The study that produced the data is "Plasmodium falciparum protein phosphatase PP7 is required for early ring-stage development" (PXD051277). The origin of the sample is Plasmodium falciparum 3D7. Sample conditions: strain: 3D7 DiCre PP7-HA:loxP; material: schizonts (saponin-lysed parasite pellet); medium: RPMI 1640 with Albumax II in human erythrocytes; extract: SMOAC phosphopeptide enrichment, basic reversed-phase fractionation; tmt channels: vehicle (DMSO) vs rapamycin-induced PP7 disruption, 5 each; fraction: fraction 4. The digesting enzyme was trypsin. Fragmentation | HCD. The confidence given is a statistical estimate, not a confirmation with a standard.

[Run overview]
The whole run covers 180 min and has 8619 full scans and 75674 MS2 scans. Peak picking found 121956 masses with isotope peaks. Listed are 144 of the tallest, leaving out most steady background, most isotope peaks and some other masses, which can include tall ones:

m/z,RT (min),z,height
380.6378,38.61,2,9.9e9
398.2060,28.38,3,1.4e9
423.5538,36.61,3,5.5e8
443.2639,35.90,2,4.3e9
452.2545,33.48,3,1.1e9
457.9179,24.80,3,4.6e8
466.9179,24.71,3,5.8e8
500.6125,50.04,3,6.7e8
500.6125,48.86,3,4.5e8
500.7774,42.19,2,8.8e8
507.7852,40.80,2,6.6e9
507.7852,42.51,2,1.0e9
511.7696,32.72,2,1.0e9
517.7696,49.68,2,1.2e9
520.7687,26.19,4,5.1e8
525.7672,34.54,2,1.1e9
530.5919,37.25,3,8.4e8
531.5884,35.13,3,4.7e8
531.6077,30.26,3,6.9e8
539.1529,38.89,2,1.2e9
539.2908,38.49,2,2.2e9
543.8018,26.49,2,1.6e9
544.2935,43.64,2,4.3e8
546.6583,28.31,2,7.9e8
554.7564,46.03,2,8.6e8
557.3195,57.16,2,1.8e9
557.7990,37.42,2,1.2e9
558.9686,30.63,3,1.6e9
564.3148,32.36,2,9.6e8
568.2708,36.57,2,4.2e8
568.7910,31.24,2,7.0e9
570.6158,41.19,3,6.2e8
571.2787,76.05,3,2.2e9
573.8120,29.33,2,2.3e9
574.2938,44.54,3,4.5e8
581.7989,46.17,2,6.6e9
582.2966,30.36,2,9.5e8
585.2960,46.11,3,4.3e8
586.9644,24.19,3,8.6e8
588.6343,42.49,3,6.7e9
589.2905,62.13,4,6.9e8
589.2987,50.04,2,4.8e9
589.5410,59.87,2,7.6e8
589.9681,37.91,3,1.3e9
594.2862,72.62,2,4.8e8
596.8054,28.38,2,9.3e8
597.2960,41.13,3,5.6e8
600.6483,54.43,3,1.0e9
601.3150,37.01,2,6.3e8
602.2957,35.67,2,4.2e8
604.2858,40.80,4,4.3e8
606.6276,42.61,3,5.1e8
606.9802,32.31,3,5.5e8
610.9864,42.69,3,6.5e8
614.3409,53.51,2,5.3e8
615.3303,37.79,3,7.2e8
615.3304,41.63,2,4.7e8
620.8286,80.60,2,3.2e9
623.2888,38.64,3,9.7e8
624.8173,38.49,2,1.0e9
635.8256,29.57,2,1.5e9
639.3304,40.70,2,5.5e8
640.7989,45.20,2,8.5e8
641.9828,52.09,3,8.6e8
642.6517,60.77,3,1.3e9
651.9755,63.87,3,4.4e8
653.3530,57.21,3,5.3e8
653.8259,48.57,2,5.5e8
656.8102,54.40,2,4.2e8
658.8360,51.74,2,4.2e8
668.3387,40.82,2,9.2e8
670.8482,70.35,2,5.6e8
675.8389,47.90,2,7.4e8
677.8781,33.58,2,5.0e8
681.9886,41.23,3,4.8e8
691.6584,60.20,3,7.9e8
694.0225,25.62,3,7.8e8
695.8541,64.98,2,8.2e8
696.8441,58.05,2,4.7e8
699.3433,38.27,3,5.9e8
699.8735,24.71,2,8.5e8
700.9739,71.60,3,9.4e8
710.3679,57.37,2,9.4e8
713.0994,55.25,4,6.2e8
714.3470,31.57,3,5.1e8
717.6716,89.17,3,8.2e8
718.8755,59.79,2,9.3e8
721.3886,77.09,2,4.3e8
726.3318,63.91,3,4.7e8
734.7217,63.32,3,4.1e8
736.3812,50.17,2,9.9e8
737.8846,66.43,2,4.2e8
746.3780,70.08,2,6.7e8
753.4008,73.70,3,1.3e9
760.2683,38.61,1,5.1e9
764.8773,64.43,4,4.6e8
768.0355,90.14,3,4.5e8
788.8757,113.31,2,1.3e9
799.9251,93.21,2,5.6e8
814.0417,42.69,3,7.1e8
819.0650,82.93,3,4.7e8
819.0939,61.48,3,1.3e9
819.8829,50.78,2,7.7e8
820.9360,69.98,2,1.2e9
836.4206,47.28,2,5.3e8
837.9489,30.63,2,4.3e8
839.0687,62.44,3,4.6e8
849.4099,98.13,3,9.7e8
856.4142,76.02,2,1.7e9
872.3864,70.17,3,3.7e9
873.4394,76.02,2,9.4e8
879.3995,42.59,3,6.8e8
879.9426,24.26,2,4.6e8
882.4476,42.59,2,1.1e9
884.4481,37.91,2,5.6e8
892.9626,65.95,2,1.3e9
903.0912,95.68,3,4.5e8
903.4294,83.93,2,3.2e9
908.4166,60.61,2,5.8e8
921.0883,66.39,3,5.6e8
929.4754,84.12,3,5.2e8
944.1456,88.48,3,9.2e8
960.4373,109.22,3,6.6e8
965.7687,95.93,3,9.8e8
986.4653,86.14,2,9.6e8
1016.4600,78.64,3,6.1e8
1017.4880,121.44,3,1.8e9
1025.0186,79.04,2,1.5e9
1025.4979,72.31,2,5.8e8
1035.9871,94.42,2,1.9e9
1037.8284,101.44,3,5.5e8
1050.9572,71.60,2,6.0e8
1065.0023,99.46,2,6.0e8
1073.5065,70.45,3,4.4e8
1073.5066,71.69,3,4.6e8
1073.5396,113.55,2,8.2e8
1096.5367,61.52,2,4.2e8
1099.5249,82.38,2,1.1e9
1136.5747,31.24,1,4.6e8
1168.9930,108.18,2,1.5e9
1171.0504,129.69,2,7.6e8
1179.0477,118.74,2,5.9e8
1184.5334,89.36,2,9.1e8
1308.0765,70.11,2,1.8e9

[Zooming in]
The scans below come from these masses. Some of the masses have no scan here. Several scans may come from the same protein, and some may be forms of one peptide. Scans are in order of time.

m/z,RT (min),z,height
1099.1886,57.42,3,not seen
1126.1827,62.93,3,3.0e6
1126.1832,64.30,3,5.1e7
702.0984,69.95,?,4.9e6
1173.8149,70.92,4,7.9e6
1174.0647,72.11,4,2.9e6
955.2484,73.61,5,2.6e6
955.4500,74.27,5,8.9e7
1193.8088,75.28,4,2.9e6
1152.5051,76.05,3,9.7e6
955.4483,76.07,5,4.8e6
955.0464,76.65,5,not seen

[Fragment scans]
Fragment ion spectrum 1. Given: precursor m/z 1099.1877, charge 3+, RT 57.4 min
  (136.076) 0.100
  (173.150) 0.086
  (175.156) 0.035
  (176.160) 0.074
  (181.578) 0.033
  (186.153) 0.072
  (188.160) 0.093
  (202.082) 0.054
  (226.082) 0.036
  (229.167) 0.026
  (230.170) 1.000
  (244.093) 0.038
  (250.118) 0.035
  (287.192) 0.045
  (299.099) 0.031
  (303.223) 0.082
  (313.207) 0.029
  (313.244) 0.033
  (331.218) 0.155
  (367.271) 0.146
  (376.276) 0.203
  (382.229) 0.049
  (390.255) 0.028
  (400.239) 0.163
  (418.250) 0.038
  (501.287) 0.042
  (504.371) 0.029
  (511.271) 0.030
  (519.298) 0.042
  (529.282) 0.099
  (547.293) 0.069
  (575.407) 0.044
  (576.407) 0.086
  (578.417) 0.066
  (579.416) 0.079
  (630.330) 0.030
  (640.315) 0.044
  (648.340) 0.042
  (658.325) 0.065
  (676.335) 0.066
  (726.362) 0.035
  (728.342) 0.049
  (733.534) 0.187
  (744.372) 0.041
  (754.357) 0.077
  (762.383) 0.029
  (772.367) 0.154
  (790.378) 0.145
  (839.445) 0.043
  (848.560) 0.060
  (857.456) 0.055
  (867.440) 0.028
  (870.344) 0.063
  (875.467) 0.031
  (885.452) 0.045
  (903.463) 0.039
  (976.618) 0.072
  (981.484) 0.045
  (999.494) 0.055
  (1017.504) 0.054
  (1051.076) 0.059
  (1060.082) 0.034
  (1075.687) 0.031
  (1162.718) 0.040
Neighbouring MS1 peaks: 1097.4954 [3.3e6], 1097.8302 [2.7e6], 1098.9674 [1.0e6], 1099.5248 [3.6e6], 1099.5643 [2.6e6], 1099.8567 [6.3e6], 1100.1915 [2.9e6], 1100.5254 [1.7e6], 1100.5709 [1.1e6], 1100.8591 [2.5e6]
Peptide: [+229.1629]-TSEENINYNSNNS[+79.9663]NENSVQDK[+229.1629]K[+229.1629]
Confidence in the match: 30%
Other possibilities: [+229.1629]-TSEENINYNS[+79.9663]NNSNENSVQDK[+229.1629]K[+229.1629] (confidence 30%); [+229.1629]-TSEENINY[+79.9663]NSNNSNENSVQDK[+229.1629]K[+229.1629] (confidence 25%)
Protein: RNA-binding protein musashi, putative (PF3D7_0916700, Q8I2Y5)
Fragment ions (first sequence):
230.170,whole tag
376.276,y1
733.534,y2
400.239,b2-H2O
331.218,b1
772.367,b5-H2O
367.271,y2++
790.378,b5
136.076,Y immonium
529.282,b3-H2O
303.223,a1
976.618,y4
547.293,b3
676.335,b4
658.325,b4-H2O
848.560,y3
999.494,b7-H2O
202.082,int NS
1017.504,b7
885.452,b6-H2O
648.340,a4
519.298,a3
1162.718,y6
903.463,b6
244.093,int EN
418.250,b2
226.082,int EN-H2O
1075.687,y5
875.467,a6
762.383,a5
390.255,a2

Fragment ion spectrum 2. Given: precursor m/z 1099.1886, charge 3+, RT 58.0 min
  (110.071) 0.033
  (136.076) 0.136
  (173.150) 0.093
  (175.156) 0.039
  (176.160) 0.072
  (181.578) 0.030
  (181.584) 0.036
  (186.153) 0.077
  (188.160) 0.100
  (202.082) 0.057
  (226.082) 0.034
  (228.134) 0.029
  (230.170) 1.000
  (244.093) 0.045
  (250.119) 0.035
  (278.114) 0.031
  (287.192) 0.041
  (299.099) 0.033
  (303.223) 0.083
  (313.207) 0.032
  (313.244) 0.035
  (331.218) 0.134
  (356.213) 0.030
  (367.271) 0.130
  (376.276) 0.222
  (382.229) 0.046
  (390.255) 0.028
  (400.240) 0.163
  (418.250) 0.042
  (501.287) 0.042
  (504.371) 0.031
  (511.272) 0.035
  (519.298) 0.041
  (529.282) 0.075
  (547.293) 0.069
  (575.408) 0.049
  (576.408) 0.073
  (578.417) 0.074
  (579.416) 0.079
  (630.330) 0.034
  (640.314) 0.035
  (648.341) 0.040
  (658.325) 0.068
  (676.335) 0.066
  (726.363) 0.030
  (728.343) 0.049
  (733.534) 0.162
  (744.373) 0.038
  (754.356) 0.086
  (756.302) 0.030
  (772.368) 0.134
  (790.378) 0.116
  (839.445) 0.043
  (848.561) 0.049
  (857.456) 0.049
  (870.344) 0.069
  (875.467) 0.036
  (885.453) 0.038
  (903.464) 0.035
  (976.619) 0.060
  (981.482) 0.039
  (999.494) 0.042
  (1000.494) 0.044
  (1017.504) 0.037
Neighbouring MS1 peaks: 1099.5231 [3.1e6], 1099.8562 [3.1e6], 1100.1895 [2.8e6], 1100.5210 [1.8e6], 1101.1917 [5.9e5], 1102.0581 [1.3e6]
Peptide: [+229.1629]-TSEENINY[+79.9663]NSNNSNENSVQDK[+229.1629]K[+229.1629]
Confidence in the match: 25%
Other possibilities: [+229.1629]-TSEENINYNSNNSNENS[+79.9663]VQDK[+229.1629]K[+229.1629] (confidence 20%); [+229.1629]-TSEENINYNSNNS[+79.9663]NENSVQDK[+229.1629]K[+229.1629] (confidence 20%); [+229.1629]-TSEENINYNS[+79.9663]NNSNENSVQDK[+229.1629]K[+229.1629] (confidence 20%)
Protein: RNA-binding protein musashi, putative (PF3D7_0916700, Q8I2Y5)
Fragment ions (first sequence):
230.170,whole tag
376.276,y1
400.240,b2-H2O
733.534,y2
136.076,Y immonium
331.218,b1
772.368,b5-H2O
367.271,y2++
790.378,b5
303.223,a1
529.282,b3-H2O
547.293,b3
658.325,b4-H2O
676.335,b4
976.619,y4
202.082,int NS
848.561,y3
244.093,int EN
1000.494,b7-H2O M+1
418.250,b2
999.494,b7-H2O
519.298,a3
648.341,a4
885.453,b6-H2O
1017.504,b7
875.467,a6
903.464,b6
226.082,int EN-H2O
228.134,int NI
390.255,a2

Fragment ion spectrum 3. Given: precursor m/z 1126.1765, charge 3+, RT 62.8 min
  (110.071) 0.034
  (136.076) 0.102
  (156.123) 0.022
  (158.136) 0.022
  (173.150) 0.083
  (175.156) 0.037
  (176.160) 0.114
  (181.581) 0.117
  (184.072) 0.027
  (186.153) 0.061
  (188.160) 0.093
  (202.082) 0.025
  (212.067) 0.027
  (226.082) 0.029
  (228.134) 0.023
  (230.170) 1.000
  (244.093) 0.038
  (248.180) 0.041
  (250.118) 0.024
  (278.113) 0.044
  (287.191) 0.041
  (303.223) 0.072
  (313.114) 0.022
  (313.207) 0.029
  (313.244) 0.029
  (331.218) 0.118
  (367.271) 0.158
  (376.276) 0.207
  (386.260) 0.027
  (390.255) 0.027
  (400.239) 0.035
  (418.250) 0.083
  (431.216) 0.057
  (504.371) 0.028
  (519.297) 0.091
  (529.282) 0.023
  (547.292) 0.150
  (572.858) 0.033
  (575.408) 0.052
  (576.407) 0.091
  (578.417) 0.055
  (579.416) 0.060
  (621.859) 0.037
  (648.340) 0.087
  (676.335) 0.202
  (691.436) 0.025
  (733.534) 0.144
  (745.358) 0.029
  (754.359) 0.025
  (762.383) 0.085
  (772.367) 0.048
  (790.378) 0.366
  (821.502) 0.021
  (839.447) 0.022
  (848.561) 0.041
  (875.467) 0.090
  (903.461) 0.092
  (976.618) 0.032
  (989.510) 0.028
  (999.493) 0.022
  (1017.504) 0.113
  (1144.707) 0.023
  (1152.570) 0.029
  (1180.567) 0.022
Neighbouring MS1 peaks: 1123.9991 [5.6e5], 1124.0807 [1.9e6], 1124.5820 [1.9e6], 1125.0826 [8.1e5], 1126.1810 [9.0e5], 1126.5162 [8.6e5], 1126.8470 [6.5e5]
Peptide: [+229.1629]-TSEENINYNS[+79.9663]NNSNEN[+0.9840]S[+79.9663]VQDK[+229.1629]K[+229.1629]
Confidence in the match: 25%
Other possibilities: [+229.1629]-TSEENINYNS[+79.9663]N[+0.9840]NSNENS[+79.9663]VQDK[+229.1629]K[+229.1629] (confidence 15%); [+229.1629]-TSEENINYNS[+79.9663]NNSN[+0.9840]ENS[+79.9663]VQDK[+229.1629]K[+229.1629] (confidence 15%); [+229.1629]-TSEENINYNS[+79.9663]NN[+0.9840]SNENS[+79.9663]VQDK[+229.1629]K[+229.1629] (confidence 15%)
Protein: RNA-binding protein musashi, putative (PF3D7_0916700, Q8I2Y5), if the peptide is right
Fragment ions (first sequence):
230.170,whole tag
790.378,b5
376.276,y1
676.335,b4
367.271,y2++
547.292,b3
733.534,y2
331.218,b1
1017.504,b7
136.076,Y immonium
903.461,b6
519.297,a3
875.467,a6
648.340,a4
762.383,a5
418.250,b2
303.223,a1
772.367,b5-H2O
278.113,int NY
848.561,y3
244.093,int EN
400.239,b2-H2O
572.858,y6-H3PO4++
976.618,y4
226.082,int EN-H2O
1152.570,a8
989.510,a7
184.072,int NS-H2O
390.255,a2
202.082,int NS
250.118,int NY-CO
228.134,int NI
529.282,b3-H2O
1144.707,y6-H3PO4
1180.567,b8
999.493,b7-H2O

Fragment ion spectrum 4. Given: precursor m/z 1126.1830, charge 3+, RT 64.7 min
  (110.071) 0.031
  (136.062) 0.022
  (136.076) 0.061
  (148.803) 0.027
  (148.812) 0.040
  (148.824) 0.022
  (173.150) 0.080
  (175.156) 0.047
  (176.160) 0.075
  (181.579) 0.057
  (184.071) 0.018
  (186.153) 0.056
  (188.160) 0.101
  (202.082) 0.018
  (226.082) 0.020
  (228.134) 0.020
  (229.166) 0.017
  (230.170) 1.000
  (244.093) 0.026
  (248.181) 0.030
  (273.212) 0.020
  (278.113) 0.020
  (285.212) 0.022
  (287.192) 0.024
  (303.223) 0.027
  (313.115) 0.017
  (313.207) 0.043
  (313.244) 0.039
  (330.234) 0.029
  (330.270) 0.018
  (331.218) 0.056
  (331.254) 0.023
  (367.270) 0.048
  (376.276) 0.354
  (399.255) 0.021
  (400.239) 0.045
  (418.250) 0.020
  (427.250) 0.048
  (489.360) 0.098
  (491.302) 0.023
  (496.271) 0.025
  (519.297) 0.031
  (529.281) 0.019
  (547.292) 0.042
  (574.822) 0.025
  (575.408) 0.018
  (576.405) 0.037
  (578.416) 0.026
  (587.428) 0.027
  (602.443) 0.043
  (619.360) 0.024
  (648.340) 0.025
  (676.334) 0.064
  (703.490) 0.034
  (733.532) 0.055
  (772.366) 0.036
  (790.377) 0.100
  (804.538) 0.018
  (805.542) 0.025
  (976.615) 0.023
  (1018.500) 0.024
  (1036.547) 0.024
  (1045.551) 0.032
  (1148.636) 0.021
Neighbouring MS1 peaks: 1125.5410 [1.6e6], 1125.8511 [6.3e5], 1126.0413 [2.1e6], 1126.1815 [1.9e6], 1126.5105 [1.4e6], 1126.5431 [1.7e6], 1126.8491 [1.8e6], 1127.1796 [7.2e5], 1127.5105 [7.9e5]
Peptide: [+229.1629]-TSEENINY[+79.9663]NSNNSNENS[+79.9663]VQDK[+229.1629]K[+229.1629] as its M+1 isotope
Confidence in the match: 15%
Other possibilities: [+229.1629]-TSEENINY[+79.9663]NSNNS[+79.9663]NENSVQDK[+229.1629]K[+229.1629] as its M+1 isotope (confidence 15%); [+229.1629]-TSEENINY[+79.9663]NS[+79.9663]NNSNENSVQDK[+229.1629]K[+229.1629] as its M+1 isotope (confidence 15%); [+229.1629]-TSEENINYNS[+79.9663]NNS[+79.9663]NENSVQDK[+229.1629]K[+229.1629] as its M+1 isotope (confidence 15%)
Protein: RNA-binding protein musashi, putative (PF3D7_0916700, Q8I2Y5), if the peptide is right
Fragment ions (first sequence):
230.170,whole tag
376.276,y1
790.377,b5
676.334,b4
136.076,Y immonium
331.218,b1
733.532,y2
367.270,y2++
400.239,b2-H2O
547.292,b3
772.366,b5-H2O
519.297,a3
303.223,a1
648.340,a4
976.615,y4
418.250,b2
529.281,b3-H2O

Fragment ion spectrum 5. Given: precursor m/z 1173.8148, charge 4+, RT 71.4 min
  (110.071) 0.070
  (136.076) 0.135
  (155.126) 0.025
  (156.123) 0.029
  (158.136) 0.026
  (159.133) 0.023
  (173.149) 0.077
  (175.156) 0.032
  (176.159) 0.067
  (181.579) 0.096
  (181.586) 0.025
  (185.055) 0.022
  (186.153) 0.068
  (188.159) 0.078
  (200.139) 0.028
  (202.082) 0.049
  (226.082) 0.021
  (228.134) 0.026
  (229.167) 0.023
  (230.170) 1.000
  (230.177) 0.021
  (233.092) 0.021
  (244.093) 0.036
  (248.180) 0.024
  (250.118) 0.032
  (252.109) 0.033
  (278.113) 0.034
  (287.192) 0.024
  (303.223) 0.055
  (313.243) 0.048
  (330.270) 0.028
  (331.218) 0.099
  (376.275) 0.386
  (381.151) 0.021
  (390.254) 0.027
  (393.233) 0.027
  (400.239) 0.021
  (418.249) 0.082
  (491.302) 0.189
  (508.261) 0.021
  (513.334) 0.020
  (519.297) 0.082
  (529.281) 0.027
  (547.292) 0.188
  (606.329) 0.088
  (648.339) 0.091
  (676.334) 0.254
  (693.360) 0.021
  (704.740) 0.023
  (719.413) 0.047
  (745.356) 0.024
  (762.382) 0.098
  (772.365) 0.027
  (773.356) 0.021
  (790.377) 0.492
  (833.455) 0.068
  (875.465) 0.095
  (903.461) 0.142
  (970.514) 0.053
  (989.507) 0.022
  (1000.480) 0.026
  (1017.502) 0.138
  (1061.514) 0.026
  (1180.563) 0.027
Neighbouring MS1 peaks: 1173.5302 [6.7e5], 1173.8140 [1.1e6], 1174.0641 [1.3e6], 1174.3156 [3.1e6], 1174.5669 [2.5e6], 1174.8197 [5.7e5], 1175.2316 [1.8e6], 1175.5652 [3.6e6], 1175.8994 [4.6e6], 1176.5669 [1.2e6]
Peptide: [+229.1629]-TSEENINYNS[+79.9663]NNSNEN[+0.9840]SVQDK[+229.1629]K[+229.1629]SVEEHNIDDK[+229.1629]
Confidence in the match: 15%
Other possibilities: [+229.1629]-TSEENINYNS[+79.9663]N[+0.9840]NSNENSVQDK[+229.1629]K[+229.1629]SVEEHNIDDK[+229.1629] (confidence 15%); [+229.1629]-TSEENINYNS[+79.9663]NNSN[+0.9840]ENSVQDK[+229.1629]K[+229.1629]SVEEHNIDDK[+229.1629] (confidence 15%); [+229.1629]-TSEENINYNS[+79.9663]NN[+0.9840]SNENSVQDK[+229.1629]K[+229.1629]SVEEHNIDDK[+229.1629] (confidence 10%)
Protein: RNA-binding protein musashi, putative (PF3D7_0916700, Q8I2Y5), if the peptide is right
Fragment ions (first sequence):
230.170,whole tag
790.377,b5
376.275,y1
676.334,b4
491.302,y2
547.292,b3
903.461,b6
1017.502,b7
136.076,Y immonium
331.218,b1
762.382,a5
875.465,a6
648.339,a4
606.329,y3
418.249,b2
519.297,a3
110.071,H immonium
833.455,y5
303.223,a1
970.514,y6
202.082,int NS
719.413,y4
244.093,int EN
278.113,int NY
252.109,int HN
250.118,int NY-CO
200.139,int NI-CO
1180.563,b8
772.365,b5-H2O
390.254,a2
529.281,b3-H2O
228.134,int NI
1000.480,b7-NH3
989.507,a7
400.239,b2-H2O
381.151,int EHN
226.082,int EN-H2O
773.356,b5-NH3

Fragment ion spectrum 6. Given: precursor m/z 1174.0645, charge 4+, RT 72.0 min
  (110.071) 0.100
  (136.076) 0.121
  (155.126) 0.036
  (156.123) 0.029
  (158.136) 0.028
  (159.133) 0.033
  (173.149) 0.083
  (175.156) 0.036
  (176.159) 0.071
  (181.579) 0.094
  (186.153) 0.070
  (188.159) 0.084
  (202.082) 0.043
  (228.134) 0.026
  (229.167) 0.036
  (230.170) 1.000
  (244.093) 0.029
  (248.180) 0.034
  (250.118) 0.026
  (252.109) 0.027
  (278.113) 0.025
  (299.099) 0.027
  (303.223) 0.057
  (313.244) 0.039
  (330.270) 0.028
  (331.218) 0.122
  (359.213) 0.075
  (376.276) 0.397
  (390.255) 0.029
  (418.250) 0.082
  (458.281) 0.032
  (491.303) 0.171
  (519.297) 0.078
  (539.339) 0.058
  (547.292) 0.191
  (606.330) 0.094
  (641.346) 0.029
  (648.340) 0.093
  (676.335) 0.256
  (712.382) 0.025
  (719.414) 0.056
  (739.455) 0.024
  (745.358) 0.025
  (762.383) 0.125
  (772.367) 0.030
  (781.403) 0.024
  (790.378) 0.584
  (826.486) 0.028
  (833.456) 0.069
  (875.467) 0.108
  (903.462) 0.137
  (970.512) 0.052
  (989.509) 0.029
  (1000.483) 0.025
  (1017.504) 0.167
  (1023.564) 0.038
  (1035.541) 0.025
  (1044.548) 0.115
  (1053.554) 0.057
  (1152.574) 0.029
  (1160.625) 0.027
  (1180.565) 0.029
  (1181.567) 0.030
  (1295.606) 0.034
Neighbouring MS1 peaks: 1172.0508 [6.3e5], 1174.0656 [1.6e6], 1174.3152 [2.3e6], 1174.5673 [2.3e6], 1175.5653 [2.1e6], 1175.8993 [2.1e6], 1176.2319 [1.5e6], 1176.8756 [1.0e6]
Peptide: [+229.1629]-TSEENINYN[+0.9840]SNNSNENS[+79.9663]VQDK[+229.1629]K[+229.1629]SVEEHNIDDK[+229.1629] as its M+1 isotope
Confidence in the match: 35%
Other possibilities: [+229.1629]-TSEENINYNSNNSN[+0.9840]ENS[+79.9663]VQDK[+229.1629]K[+229.1629]SVEEHNIDDK[+229.1629] as its M+1 isotope (confidence 10%); [+229.1629]-TSEENINYNSN[+0.9840]NSNENS[+79.9663]VQDK[+229.1629]K[+229.1629]SVEEHNIDDK[+229.1629] as its M+1 isotope (confidence 10%); [+229.1629]-TSEENINYNSNNSNEN[+0.9840]S[+79.9663]VQDK[+229.1629]K[+229.1629]SVEEHNIDDK[+229.1629] as its M+1 isotope (confidence 10%)
Protein: RNA-binding protein musashi, putative (PF3D7_0916700, Q8I2Y5), if the peptide is right
Fragment ions (first sequence):
230.170,whole tag
790.378,b5
376.276,y1
676.335,b4
547.292,b3
491.303,y2
1017.504,b7
903.462,b6
762.383,a5
331.218,b1
136.076,Y immonium
875.467,a6
110.071,H immonium
606.330,y3
648.340,a4
418.250,b2
519.297,a3
833.456,y5
303.223,a1
719.414,y4
970.512,y6
202.082,int SN
1295.606,b9
1181.567,b8 M+1
772.367,b5-H2O
1180.565,b8
989.509,a7
1152.574,a8
390.255,a2
244.093,int EN
252.109,int HN
228.134,int NI
250.118,int NY-CO
1000.483,b7-NH3
278.113,int NY

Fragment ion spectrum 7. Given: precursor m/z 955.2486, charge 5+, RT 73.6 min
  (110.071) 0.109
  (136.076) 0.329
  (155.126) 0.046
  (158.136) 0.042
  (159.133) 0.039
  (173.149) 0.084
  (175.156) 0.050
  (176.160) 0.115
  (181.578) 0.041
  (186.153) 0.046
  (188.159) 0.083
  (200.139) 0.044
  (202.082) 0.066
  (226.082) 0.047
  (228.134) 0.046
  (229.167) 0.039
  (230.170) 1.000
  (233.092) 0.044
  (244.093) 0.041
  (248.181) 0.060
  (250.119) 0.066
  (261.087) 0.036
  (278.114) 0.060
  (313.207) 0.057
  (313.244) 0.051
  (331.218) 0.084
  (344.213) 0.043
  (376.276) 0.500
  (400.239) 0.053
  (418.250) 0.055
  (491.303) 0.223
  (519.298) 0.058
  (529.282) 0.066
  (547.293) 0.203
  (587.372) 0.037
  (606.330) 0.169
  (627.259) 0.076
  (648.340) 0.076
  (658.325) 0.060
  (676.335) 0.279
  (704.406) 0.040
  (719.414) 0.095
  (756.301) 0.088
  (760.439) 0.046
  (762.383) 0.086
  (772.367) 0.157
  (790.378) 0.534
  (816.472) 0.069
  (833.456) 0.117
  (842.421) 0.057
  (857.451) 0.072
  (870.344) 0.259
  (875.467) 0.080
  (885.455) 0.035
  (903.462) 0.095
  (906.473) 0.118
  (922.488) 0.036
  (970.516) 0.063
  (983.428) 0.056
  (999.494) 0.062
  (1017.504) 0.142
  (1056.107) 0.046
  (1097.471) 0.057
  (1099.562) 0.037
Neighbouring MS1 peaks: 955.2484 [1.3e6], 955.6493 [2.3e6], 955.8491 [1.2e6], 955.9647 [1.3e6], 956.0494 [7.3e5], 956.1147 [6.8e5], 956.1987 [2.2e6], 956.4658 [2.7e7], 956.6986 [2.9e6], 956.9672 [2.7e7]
Peptide: [+229.1629]-TS[+79.9663]EENINYNSNNSNENSVQDK[+229.1629]K[+229.1629]S[+79.9663]VEEHNIDDK[+229.1629] as its M+1 isotope
Confidence in the match: 25%
Other possibilities: [+229.1629]-TSEENINYNS[+79.9663]NNSNENSVQDK[+229.1629]K[+229.1629]S[+79.9663]VEEHNIDDK[+229.1629] as its M+1 isotope (confidence 10%); [+229.1629]-TSEENINYNSNNSNENS[+79.9663]VQDK[+229.1629]K[+229.1629]S[+79.9663]VEEHNIDDK[+229.1629] as its M+1 isotope (confidence 10%); [+229.1629]-TSEENINYNSNNS[+79.9663]NENSVQDK[+229.1629]K[+229.1629]S[+79.9663]VEEHNIDDK[+229.1629] as its M+1 isotope (confidence 10%)
Protein: RNA-binding protein musashi, putative (PF3D7_0916700, Q8I2Y5), if the peptide is right
Fragment ions (first sequence):
230.170,whole tag
376.276,y1
136.076,Y immonium
870.344,b5
491.303,y2
606.330,y3
772.367,b5-H3PO4
833.456,y5
110.071,H immonium
719.414,y4
756.301,b4
331.218,b1
627.259,b3
529.282,b3-H3PO4
970.516,y6
999.494,b7-H3PO4
658.325,b4-H3PO4
1097.471,b7
983.428,b6
400.239,b2-H3PO4
1056.107,y12-H3PO4++
1099.562,y7
885.455,b6-H3PO4

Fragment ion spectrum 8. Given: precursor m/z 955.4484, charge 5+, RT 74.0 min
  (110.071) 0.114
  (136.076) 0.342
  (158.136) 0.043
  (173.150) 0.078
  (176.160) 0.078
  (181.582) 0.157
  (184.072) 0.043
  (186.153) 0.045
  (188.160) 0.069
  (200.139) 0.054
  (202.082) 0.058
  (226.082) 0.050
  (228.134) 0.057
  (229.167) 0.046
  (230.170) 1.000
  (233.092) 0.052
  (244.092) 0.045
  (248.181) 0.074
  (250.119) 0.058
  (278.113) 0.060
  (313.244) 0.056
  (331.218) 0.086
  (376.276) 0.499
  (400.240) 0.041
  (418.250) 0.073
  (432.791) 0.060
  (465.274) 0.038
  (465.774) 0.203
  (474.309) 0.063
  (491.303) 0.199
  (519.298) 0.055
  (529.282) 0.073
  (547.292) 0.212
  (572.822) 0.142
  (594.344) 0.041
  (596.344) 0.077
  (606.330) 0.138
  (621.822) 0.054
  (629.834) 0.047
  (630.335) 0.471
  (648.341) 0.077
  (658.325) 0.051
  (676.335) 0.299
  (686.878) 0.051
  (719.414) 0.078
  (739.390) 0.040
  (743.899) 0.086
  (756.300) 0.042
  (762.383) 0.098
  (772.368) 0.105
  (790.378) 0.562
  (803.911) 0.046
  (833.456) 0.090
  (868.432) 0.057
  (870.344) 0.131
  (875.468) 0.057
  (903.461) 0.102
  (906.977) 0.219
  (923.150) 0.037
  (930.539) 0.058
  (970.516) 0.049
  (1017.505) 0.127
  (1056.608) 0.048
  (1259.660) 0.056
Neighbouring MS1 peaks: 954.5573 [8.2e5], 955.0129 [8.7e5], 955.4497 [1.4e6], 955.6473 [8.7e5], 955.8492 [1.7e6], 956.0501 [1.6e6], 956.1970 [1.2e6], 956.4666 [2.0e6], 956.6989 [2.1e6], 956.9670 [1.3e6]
Peptide: [+229.1629]-TSEENINYNS[+79.9663]NNS[+79.9663]NENSVQDK[+229.1629]K[+229.1629]SVEEHNIDDK[+229.1629] as its M+2 isotope
Confidence in the match: 10%
Other possibilities: [+229.1629]-TSEENINYNS[+79.9663]NNSNENS[+79.9663]VQDK[+229.1629]K[+229.1629]SVEEHNIDDK[+229.1629] as its M+2 isotope (confidence 10%); [+229.1629]-TSEENINYNS[+79.9663]NNSNENSVQDK[+229.1629]K[+229.1629]S[+79.9663]VEEHNIDDK[+229.1629] as its M+2 isotope (confidence 10%); [+229.1629]-TSEENINY[+79.9663]NS[+79.9663]NNSNENSVQDK[+229.1629]K[+229.1629]SVEEHNIDDK[+229.1629] as its M+2 isotope (confidence 5%)
Protein: RNA-binding protein musashi, putative (PF3D7_0916700, Q8I2Y5), if the peptide is right
Fragment ions (first sequence):
230.170,whole tag
790.378,b5
376.276,y1
136.076,Y immonium
676.335,b4
547.292,b3
491.303,y2
606.330,y3
1017.505,b7
110.071,H immonium
772.368,b5-H2O
903.461,b6
762.383,a5
833.456,y5
331.218,b1
719.414,y4
648.341,a4
418.250,b2
529.282,b3-H2O
278.113,int NY
202.082,int NS
250.119,int NY-CO
228.134,int NI
875.468,a6
519.298,a3
200.139,int NI-CO
658.325,b4-H2O
226.082,int EN-H2O
970.516,y6
1056.608,y12-NH3++
244.092,int EN
184.072,int NS-H2O
400.240,b2-H2O

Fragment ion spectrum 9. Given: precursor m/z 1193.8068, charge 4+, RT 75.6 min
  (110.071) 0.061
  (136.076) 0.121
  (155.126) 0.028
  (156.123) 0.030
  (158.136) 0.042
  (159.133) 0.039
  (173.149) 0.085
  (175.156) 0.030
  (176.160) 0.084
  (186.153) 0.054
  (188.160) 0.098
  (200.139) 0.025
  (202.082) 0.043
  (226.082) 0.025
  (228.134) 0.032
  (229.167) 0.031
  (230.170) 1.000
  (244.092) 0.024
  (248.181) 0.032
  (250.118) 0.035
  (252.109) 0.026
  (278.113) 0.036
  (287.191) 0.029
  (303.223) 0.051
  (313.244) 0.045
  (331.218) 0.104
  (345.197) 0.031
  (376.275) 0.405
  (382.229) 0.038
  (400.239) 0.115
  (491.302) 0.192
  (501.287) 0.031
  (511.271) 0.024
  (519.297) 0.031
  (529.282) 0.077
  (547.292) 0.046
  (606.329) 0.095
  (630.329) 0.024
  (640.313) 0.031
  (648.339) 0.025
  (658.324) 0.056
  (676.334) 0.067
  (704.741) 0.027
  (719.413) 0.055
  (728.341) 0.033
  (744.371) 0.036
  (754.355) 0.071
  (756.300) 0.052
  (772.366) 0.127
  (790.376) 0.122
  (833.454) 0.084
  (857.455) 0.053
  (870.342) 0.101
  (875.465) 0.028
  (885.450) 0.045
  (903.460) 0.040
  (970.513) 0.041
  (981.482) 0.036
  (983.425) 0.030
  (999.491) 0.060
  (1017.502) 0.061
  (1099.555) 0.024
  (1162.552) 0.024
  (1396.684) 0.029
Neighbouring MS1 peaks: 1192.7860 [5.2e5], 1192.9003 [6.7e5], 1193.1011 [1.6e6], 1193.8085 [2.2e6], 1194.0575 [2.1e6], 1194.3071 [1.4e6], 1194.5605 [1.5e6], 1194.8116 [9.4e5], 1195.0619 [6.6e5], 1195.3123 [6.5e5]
Peptide: [+229.1629]-TS[+79.9663]EENINYNSNNSNENSVQDK[+229.1629]K[+229.1629]S[+79.9663]VEEHNIDDK[+229.1629] as its M+1 isotope
Confidence in the match: 45%
Other possibilities: [+229.1629]-TS[+79.9663]EENINYNS[+79.9663]NNSNENSVQDK[+229.1629]K[+229.1629]SVEEHNIDDK[+229.1629] as its M+1 isotope (confidence 15%); [+229.1629]-TS[+79.9663]EENINYNSNNS[+79.9663]NENSVQDK[+229.1629]K[+229.1629]SVEEHNIDDK[+229.1629] as its M+1 isotope (confidence 15%); [+229.1629]-TS[+79.9663]EENINYNSNNSNENS[+79.9663]VQDK[+229.1629]K[+229.1629]SVEEHNIDDK[+229.1629] as its M+1 isotope (confidence 15%)
Protein: RNA-binding protein musashi, putative (PF3D7_0916700, Q8I2Y5)
Fragment ions (first sequence):
230.170,whole tag
376.275,y1
491.302,y2
772.366,b5-H3PO4
136.076,Y immonium
400.239,b2-H3PO4
331.218,b1
870.342,b5
606.329,y3
833.454,y5
529.282,b3-H3PO4
110.071,H immonium
999.491,b7-H3PO4
658.324,b4-H3PO4
719.413,y4
756.300,b4
303.223,a1
885.450,b6-H3PO4
202.082,int NS
970.513,y6
278.113,int NY
250.118,int NY-CO
228.134,int NI
983.425,b6
1396.684,y10-H3PO4
252.109,int HN
200.139,int NI-CO
226.082,int EN-H2O
244.092,int EN
1099.555,y7
1162.552,b8-H3PO4

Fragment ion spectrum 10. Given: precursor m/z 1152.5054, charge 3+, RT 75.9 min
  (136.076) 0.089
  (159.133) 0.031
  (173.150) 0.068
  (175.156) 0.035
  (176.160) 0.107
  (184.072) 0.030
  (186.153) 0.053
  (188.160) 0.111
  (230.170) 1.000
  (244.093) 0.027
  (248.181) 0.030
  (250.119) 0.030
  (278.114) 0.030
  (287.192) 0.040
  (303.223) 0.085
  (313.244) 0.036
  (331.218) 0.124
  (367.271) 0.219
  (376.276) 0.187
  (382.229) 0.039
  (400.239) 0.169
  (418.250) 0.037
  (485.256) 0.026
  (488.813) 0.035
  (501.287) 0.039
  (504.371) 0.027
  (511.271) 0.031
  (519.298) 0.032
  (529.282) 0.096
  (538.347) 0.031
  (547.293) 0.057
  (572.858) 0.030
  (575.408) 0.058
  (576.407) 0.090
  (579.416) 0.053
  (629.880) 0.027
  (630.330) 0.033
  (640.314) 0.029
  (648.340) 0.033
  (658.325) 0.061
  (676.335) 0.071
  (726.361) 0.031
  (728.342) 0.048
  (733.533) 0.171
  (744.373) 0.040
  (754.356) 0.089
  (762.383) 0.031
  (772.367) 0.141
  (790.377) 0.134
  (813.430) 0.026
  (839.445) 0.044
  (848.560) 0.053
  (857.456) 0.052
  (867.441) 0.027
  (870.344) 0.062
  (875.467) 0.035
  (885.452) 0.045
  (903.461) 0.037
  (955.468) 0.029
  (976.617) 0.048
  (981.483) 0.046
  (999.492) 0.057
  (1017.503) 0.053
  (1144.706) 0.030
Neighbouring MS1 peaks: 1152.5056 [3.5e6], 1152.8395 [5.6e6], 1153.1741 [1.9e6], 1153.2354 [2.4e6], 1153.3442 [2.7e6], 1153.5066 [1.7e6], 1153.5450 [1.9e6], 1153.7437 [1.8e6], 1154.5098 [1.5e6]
Peptide: [+229.1629]-TSEENINYNS[+79.9663]NNS[+79.9663]NENS[+79.9663]VQDK[+229.1629]K[+229.1629]
Confidence in the match: 40%
Other possibilities: [+229.1629]-TSEENINY[+79.9663]NSNNS[+79.9663]NENS[+79.9663]VQDK[+229.1629]K[+229.1629] (confidence 25%); [+229.1629]-TSEENINY[+79.9663]NS[+79.9663]NNSNENS[+79.9663]VQDK[+229.1629]K[+229.1629] (confidence 25%)
Protein: RNA-binding protein musashi, putative (PF3D7_0916700, Q8I2Y5)
Fragment ions (first sequence):
230.170,whole tag
367.271,y2++
376.276,y1
733.533,y2
400.239,b2-H2O
772.367,b5-H2O
790.377,b5
331.218,b1
529.282,b3-H2O
136.076,Y immonium
303.223,a1
676.335,b4
658.325,b4-H2O
547.293,b3
999.492,b7-H2O
1017.503,b7
848.560,y3
976.617,y4
885.452,b6-H2O
418.250,b2
903.461,b6
875.467,a6
488.813,y4++
648.340,a4
519.298,a3
762.383,a5
538.347,y5++
1144.706,y6-H3PO4
250.119,int NY-CO
278.114,int NY
572.858,y6-H3PO4++
244.093,int EN
629.880,y7-H3PO4++

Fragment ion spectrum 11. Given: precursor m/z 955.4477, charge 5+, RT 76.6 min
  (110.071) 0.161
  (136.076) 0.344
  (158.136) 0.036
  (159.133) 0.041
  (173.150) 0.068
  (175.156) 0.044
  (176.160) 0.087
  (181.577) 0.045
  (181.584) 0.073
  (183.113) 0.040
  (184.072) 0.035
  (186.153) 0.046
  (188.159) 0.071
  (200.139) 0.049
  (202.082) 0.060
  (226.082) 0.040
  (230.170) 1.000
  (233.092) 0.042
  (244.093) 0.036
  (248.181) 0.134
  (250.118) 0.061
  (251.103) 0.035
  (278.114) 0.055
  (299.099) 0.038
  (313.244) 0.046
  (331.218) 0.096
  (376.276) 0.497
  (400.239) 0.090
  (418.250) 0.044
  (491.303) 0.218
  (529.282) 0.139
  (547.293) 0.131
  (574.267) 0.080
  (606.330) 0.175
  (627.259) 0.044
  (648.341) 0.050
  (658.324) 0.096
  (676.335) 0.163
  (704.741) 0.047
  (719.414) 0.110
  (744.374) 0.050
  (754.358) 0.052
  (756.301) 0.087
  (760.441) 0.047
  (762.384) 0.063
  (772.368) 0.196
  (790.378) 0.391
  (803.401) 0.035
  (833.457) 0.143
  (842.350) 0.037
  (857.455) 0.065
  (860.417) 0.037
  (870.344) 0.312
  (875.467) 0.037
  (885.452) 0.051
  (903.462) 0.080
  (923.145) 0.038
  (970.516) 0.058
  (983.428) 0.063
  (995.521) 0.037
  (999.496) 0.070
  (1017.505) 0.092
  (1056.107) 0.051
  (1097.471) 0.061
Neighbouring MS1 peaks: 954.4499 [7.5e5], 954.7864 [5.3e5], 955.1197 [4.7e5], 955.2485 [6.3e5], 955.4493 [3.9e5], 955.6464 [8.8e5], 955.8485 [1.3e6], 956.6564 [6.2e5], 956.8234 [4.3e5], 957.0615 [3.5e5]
Peptide: [+229.1629]-TS[+79.9663]EENINYNSNNSNENSVQDK[+229.1629]K[+229.1629]S[+79.9663]VEEHNIDDK[+229.1629] as its M+2 isotope
Confidence in the match: 30%
Other possibilities: [+229.1629]-TS[+79.9663]EENINYNS[+79.9663]NNSNENSVQDK[+229.1629]K[+229.1629]SVEEHNIDDK[+229.1629] as its M+2 isotope (confidence 5%); [+229.1629]-TS[+79.9663]EENINYNSNNS[+79.9663]NENSVQDK[+229.1629]K[+229.1629]SVEEHNIDDK[+229.1629] as its M+2 isotope (confidence 5%); [+229.1629]-TS[+79.9663]EENINYNSNNSNENS[+79.9663]VQDK[+229.1629]K[+229.1629]SVEEHNIDDK[+229.1629] as its M+2 isotope (confidence 5%)
Protein: RNA-binding protein musashi, putative (PF3D7_0916700, Q8I2Y5), if the peptide is right
Fragment ions (first sequence):
230.170,whole tag
376.276,y1
136.076,Y immonium
870.344,b5
491.303,y2
772.368,b5-H3PO4
606.330,y3
110.071,H immonium
833.457,y5
529.282,b3-H3PO4
719.414,y4
658.324,b4-H3PO4
331.218,b1
400.239,b2-H3PO4
756.301,b4
999.496,b7-H3PO4
983.428,b6
1097.471,b7
250.118,int NY-CO
202.082,int NS
970.516,y6
278.114,int NY
1056.107,y12-H3PO4++
885.452,b6-H3PO4
627.259,b3
226.082,int EN-H2O
842.350,a5
244.093,int EN
184.072,int NS-H2O

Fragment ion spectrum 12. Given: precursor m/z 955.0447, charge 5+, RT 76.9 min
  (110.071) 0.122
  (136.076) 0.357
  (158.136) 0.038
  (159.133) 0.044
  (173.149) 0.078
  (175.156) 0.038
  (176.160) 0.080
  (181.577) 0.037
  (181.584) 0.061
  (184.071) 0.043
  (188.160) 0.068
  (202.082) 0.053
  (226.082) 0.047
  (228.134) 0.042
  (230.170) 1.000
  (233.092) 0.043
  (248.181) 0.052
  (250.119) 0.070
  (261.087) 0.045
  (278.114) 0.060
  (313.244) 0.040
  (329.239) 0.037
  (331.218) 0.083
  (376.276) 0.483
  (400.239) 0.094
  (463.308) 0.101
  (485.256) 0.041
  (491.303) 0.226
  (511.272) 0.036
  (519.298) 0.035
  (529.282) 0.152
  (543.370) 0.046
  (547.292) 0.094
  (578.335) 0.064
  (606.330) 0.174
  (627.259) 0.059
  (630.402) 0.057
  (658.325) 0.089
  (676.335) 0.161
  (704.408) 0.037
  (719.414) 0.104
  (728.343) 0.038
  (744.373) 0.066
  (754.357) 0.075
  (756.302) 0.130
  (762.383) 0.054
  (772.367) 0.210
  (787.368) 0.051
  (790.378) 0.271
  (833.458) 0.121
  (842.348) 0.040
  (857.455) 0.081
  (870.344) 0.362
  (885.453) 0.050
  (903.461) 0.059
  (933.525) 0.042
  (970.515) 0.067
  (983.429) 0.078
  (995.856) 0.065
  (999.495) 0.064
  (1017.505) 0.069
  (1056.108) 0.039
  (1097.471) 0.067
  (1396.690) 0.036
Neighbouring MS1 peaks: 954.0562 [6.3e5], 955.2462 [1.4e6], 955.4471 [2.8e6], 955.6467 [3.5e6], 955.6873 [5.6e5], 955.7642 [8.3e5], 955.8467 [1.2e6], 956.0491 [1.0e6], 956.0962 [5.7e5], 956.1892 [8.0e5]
Peptide: [+229.1629]-TS[+79.9663]EENINYNSNNSNENSVQDK[+229.1629]K[+229.1629]S[+79.9663]VEEHNIDDK[+229.1629]
Confidence in the match: 70%
Other possibilities: [+229.1629]-TS[+79.9663]EENINYNS[+79.9663]NNSNENSVQDK[+229.1629]K[+229.1629]SVEEHNIDDK[+229.1629] (confidence 5%)
Protein: RNA-binding protein musashi, putative (PF3D7_0916700, Q8I2Y5), if the peptide is right
Fragment ions (first sequence):
230.170,whole tag
376.276,y1
870.344,b5
136.076,Y immonium
491.303,y2
772.367,b5-H3PO4
606.330,y3
529.282,b3-H3PO4
756.302,b4
110.071,H immonium
833.458,y5
719.414,y4
400.239,b2-H3PO4
658.325,b4-H3PO4
331.218,b1
983.429,b6
250.119,int NY-CO
1097.471,b7
970.515,y6
999.495,b7-H3PO4
278.114,int NY
627.259,b3
202.082,int NS
885.453,b6-H3PO4
184.071,int NS-H2O
228.134,int NI
842.348,a5
1056.108,y12-H3PO4++
1396.690,y10-H3PO4

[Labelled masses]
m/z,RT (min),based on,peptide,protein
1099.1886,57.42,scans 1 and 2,[+229.1629]-TSEENINYNSNNS[+79.9663]NENSVQDK[+229.1629]K[+229.1629] (site uncertain),"RNA-binding protein musashi, putative (Q8I2Y5)"
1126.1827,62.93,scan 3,[+229.1629]-TSEENINYNS[+79.9663]NNSNEN[+0.9840]S[+79.9663]VQDK[+229.1629]K[+229.1629] (only a guess),"RNA-binding protein musashi, putative (Q8I2Y5), if the peptide is right"
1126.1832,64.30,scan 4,[+229.1629]-TSEENINY[+79.9663]NSNNSNENS[+79.9663]VQDK[+229.1629]K[+229.1629] as its M+1 isotope (only a guess),"RNA-binding protein musashi, putative (Q8I2Y5), if the peptide is right"
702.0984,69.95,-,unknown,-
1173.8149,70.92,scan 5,[+229.1629]-TSEENINYNS[+79.9663]NNSNEN[+0.9840]SVQDK[+229.1629]K[+229.1629]SVEEHNIDDK[+229.1629] (only a guess),"RNA-binding protein musashi, putative (Q8I2Y5), if the peptide is right"
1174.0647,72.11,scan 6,[+229.1629]-TSEENINYN[+0.9840]SNNSNENS[+79.9663]VQDK[+229.1629]K[+229.1629]SVEEHNIDDK[+229.1629] as its M+1 isotope (only a guess),"RNA-binding protein musashi, putative (Q8I2Y5), if the peptide is right"
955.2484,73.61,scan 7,[+229.1629]-TS[+79.9663]EENINYNSNNSNENSVQDK[+229.1629]K[+229.1629]S[+79.9663]VEEHNIDDK[+229.1629] as its M+1 isotope (only a guess),"RNA-binding protein musashi, putative (Q8I2Y5), if the peptide is right"
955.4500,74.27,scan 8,[+229.1629]-TSEENINYNS[+79.9663]NNS[+79.9663]NENSVQDK[+229.1629]K[+229.1629]SVEEHNIDDK[+229.1629] as its M+2 isotope (only a guess),"RNA-binding protein musashi, putative (Q8I2Y5), if the peptide is right"
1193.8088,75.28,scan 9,[+229.1629]-TS[+79.9663]EENINYNSNNSNENSVQDK[+229.1629]K[+229.1629]S[+79.9663]VEEHNIDDK[+229.1629] as its M+1 isotope (site uncertain),"RNA-binding protein musashi, putative (Q8I2Y5)"
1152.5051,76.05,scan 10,[+229.1629]-TSEENINYNS[+79.9663]NNS[+79.9663]NENS[+79.9663]VQDK[+229.1629]K[+229.1629] (site uncertain),"RNA-binding protein musashi, putative (Q8I2Y5)"
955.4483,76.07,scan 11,[+229.1629]-TS[+79.9663]EENINYNSNNSNENSVQDK[+229.1629]K[+229.1629]S[+79.9663]VEEHNIDDK[+229.1629] as its M+2 isotope (only a guess),"RNA-binding protein musashi, putative (Q8I2Y5), if the peptide is right"
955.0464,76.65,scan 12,[+229.1629]-TS[+79.9663]EENINYNSNNSNENSVQDK[+229.1629]K[+229.1629]S[+79.9663]VEEHNIDDK[+229.1629] (uncertain),"RNA-binding protein musashi, putative (Q8I2Y5), if the peptide is right"

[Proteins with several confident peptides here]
- Scans 1, 2, 9 and 10: 2 peptides of RNA-binding protein musashi, putative (PF3D7_0916700, Q8I2Y5). These scans cover residues 2-33 of its 388 residues. Scans 3, 4, 5, 6, 7, 8, 11 and 12 may belong here too.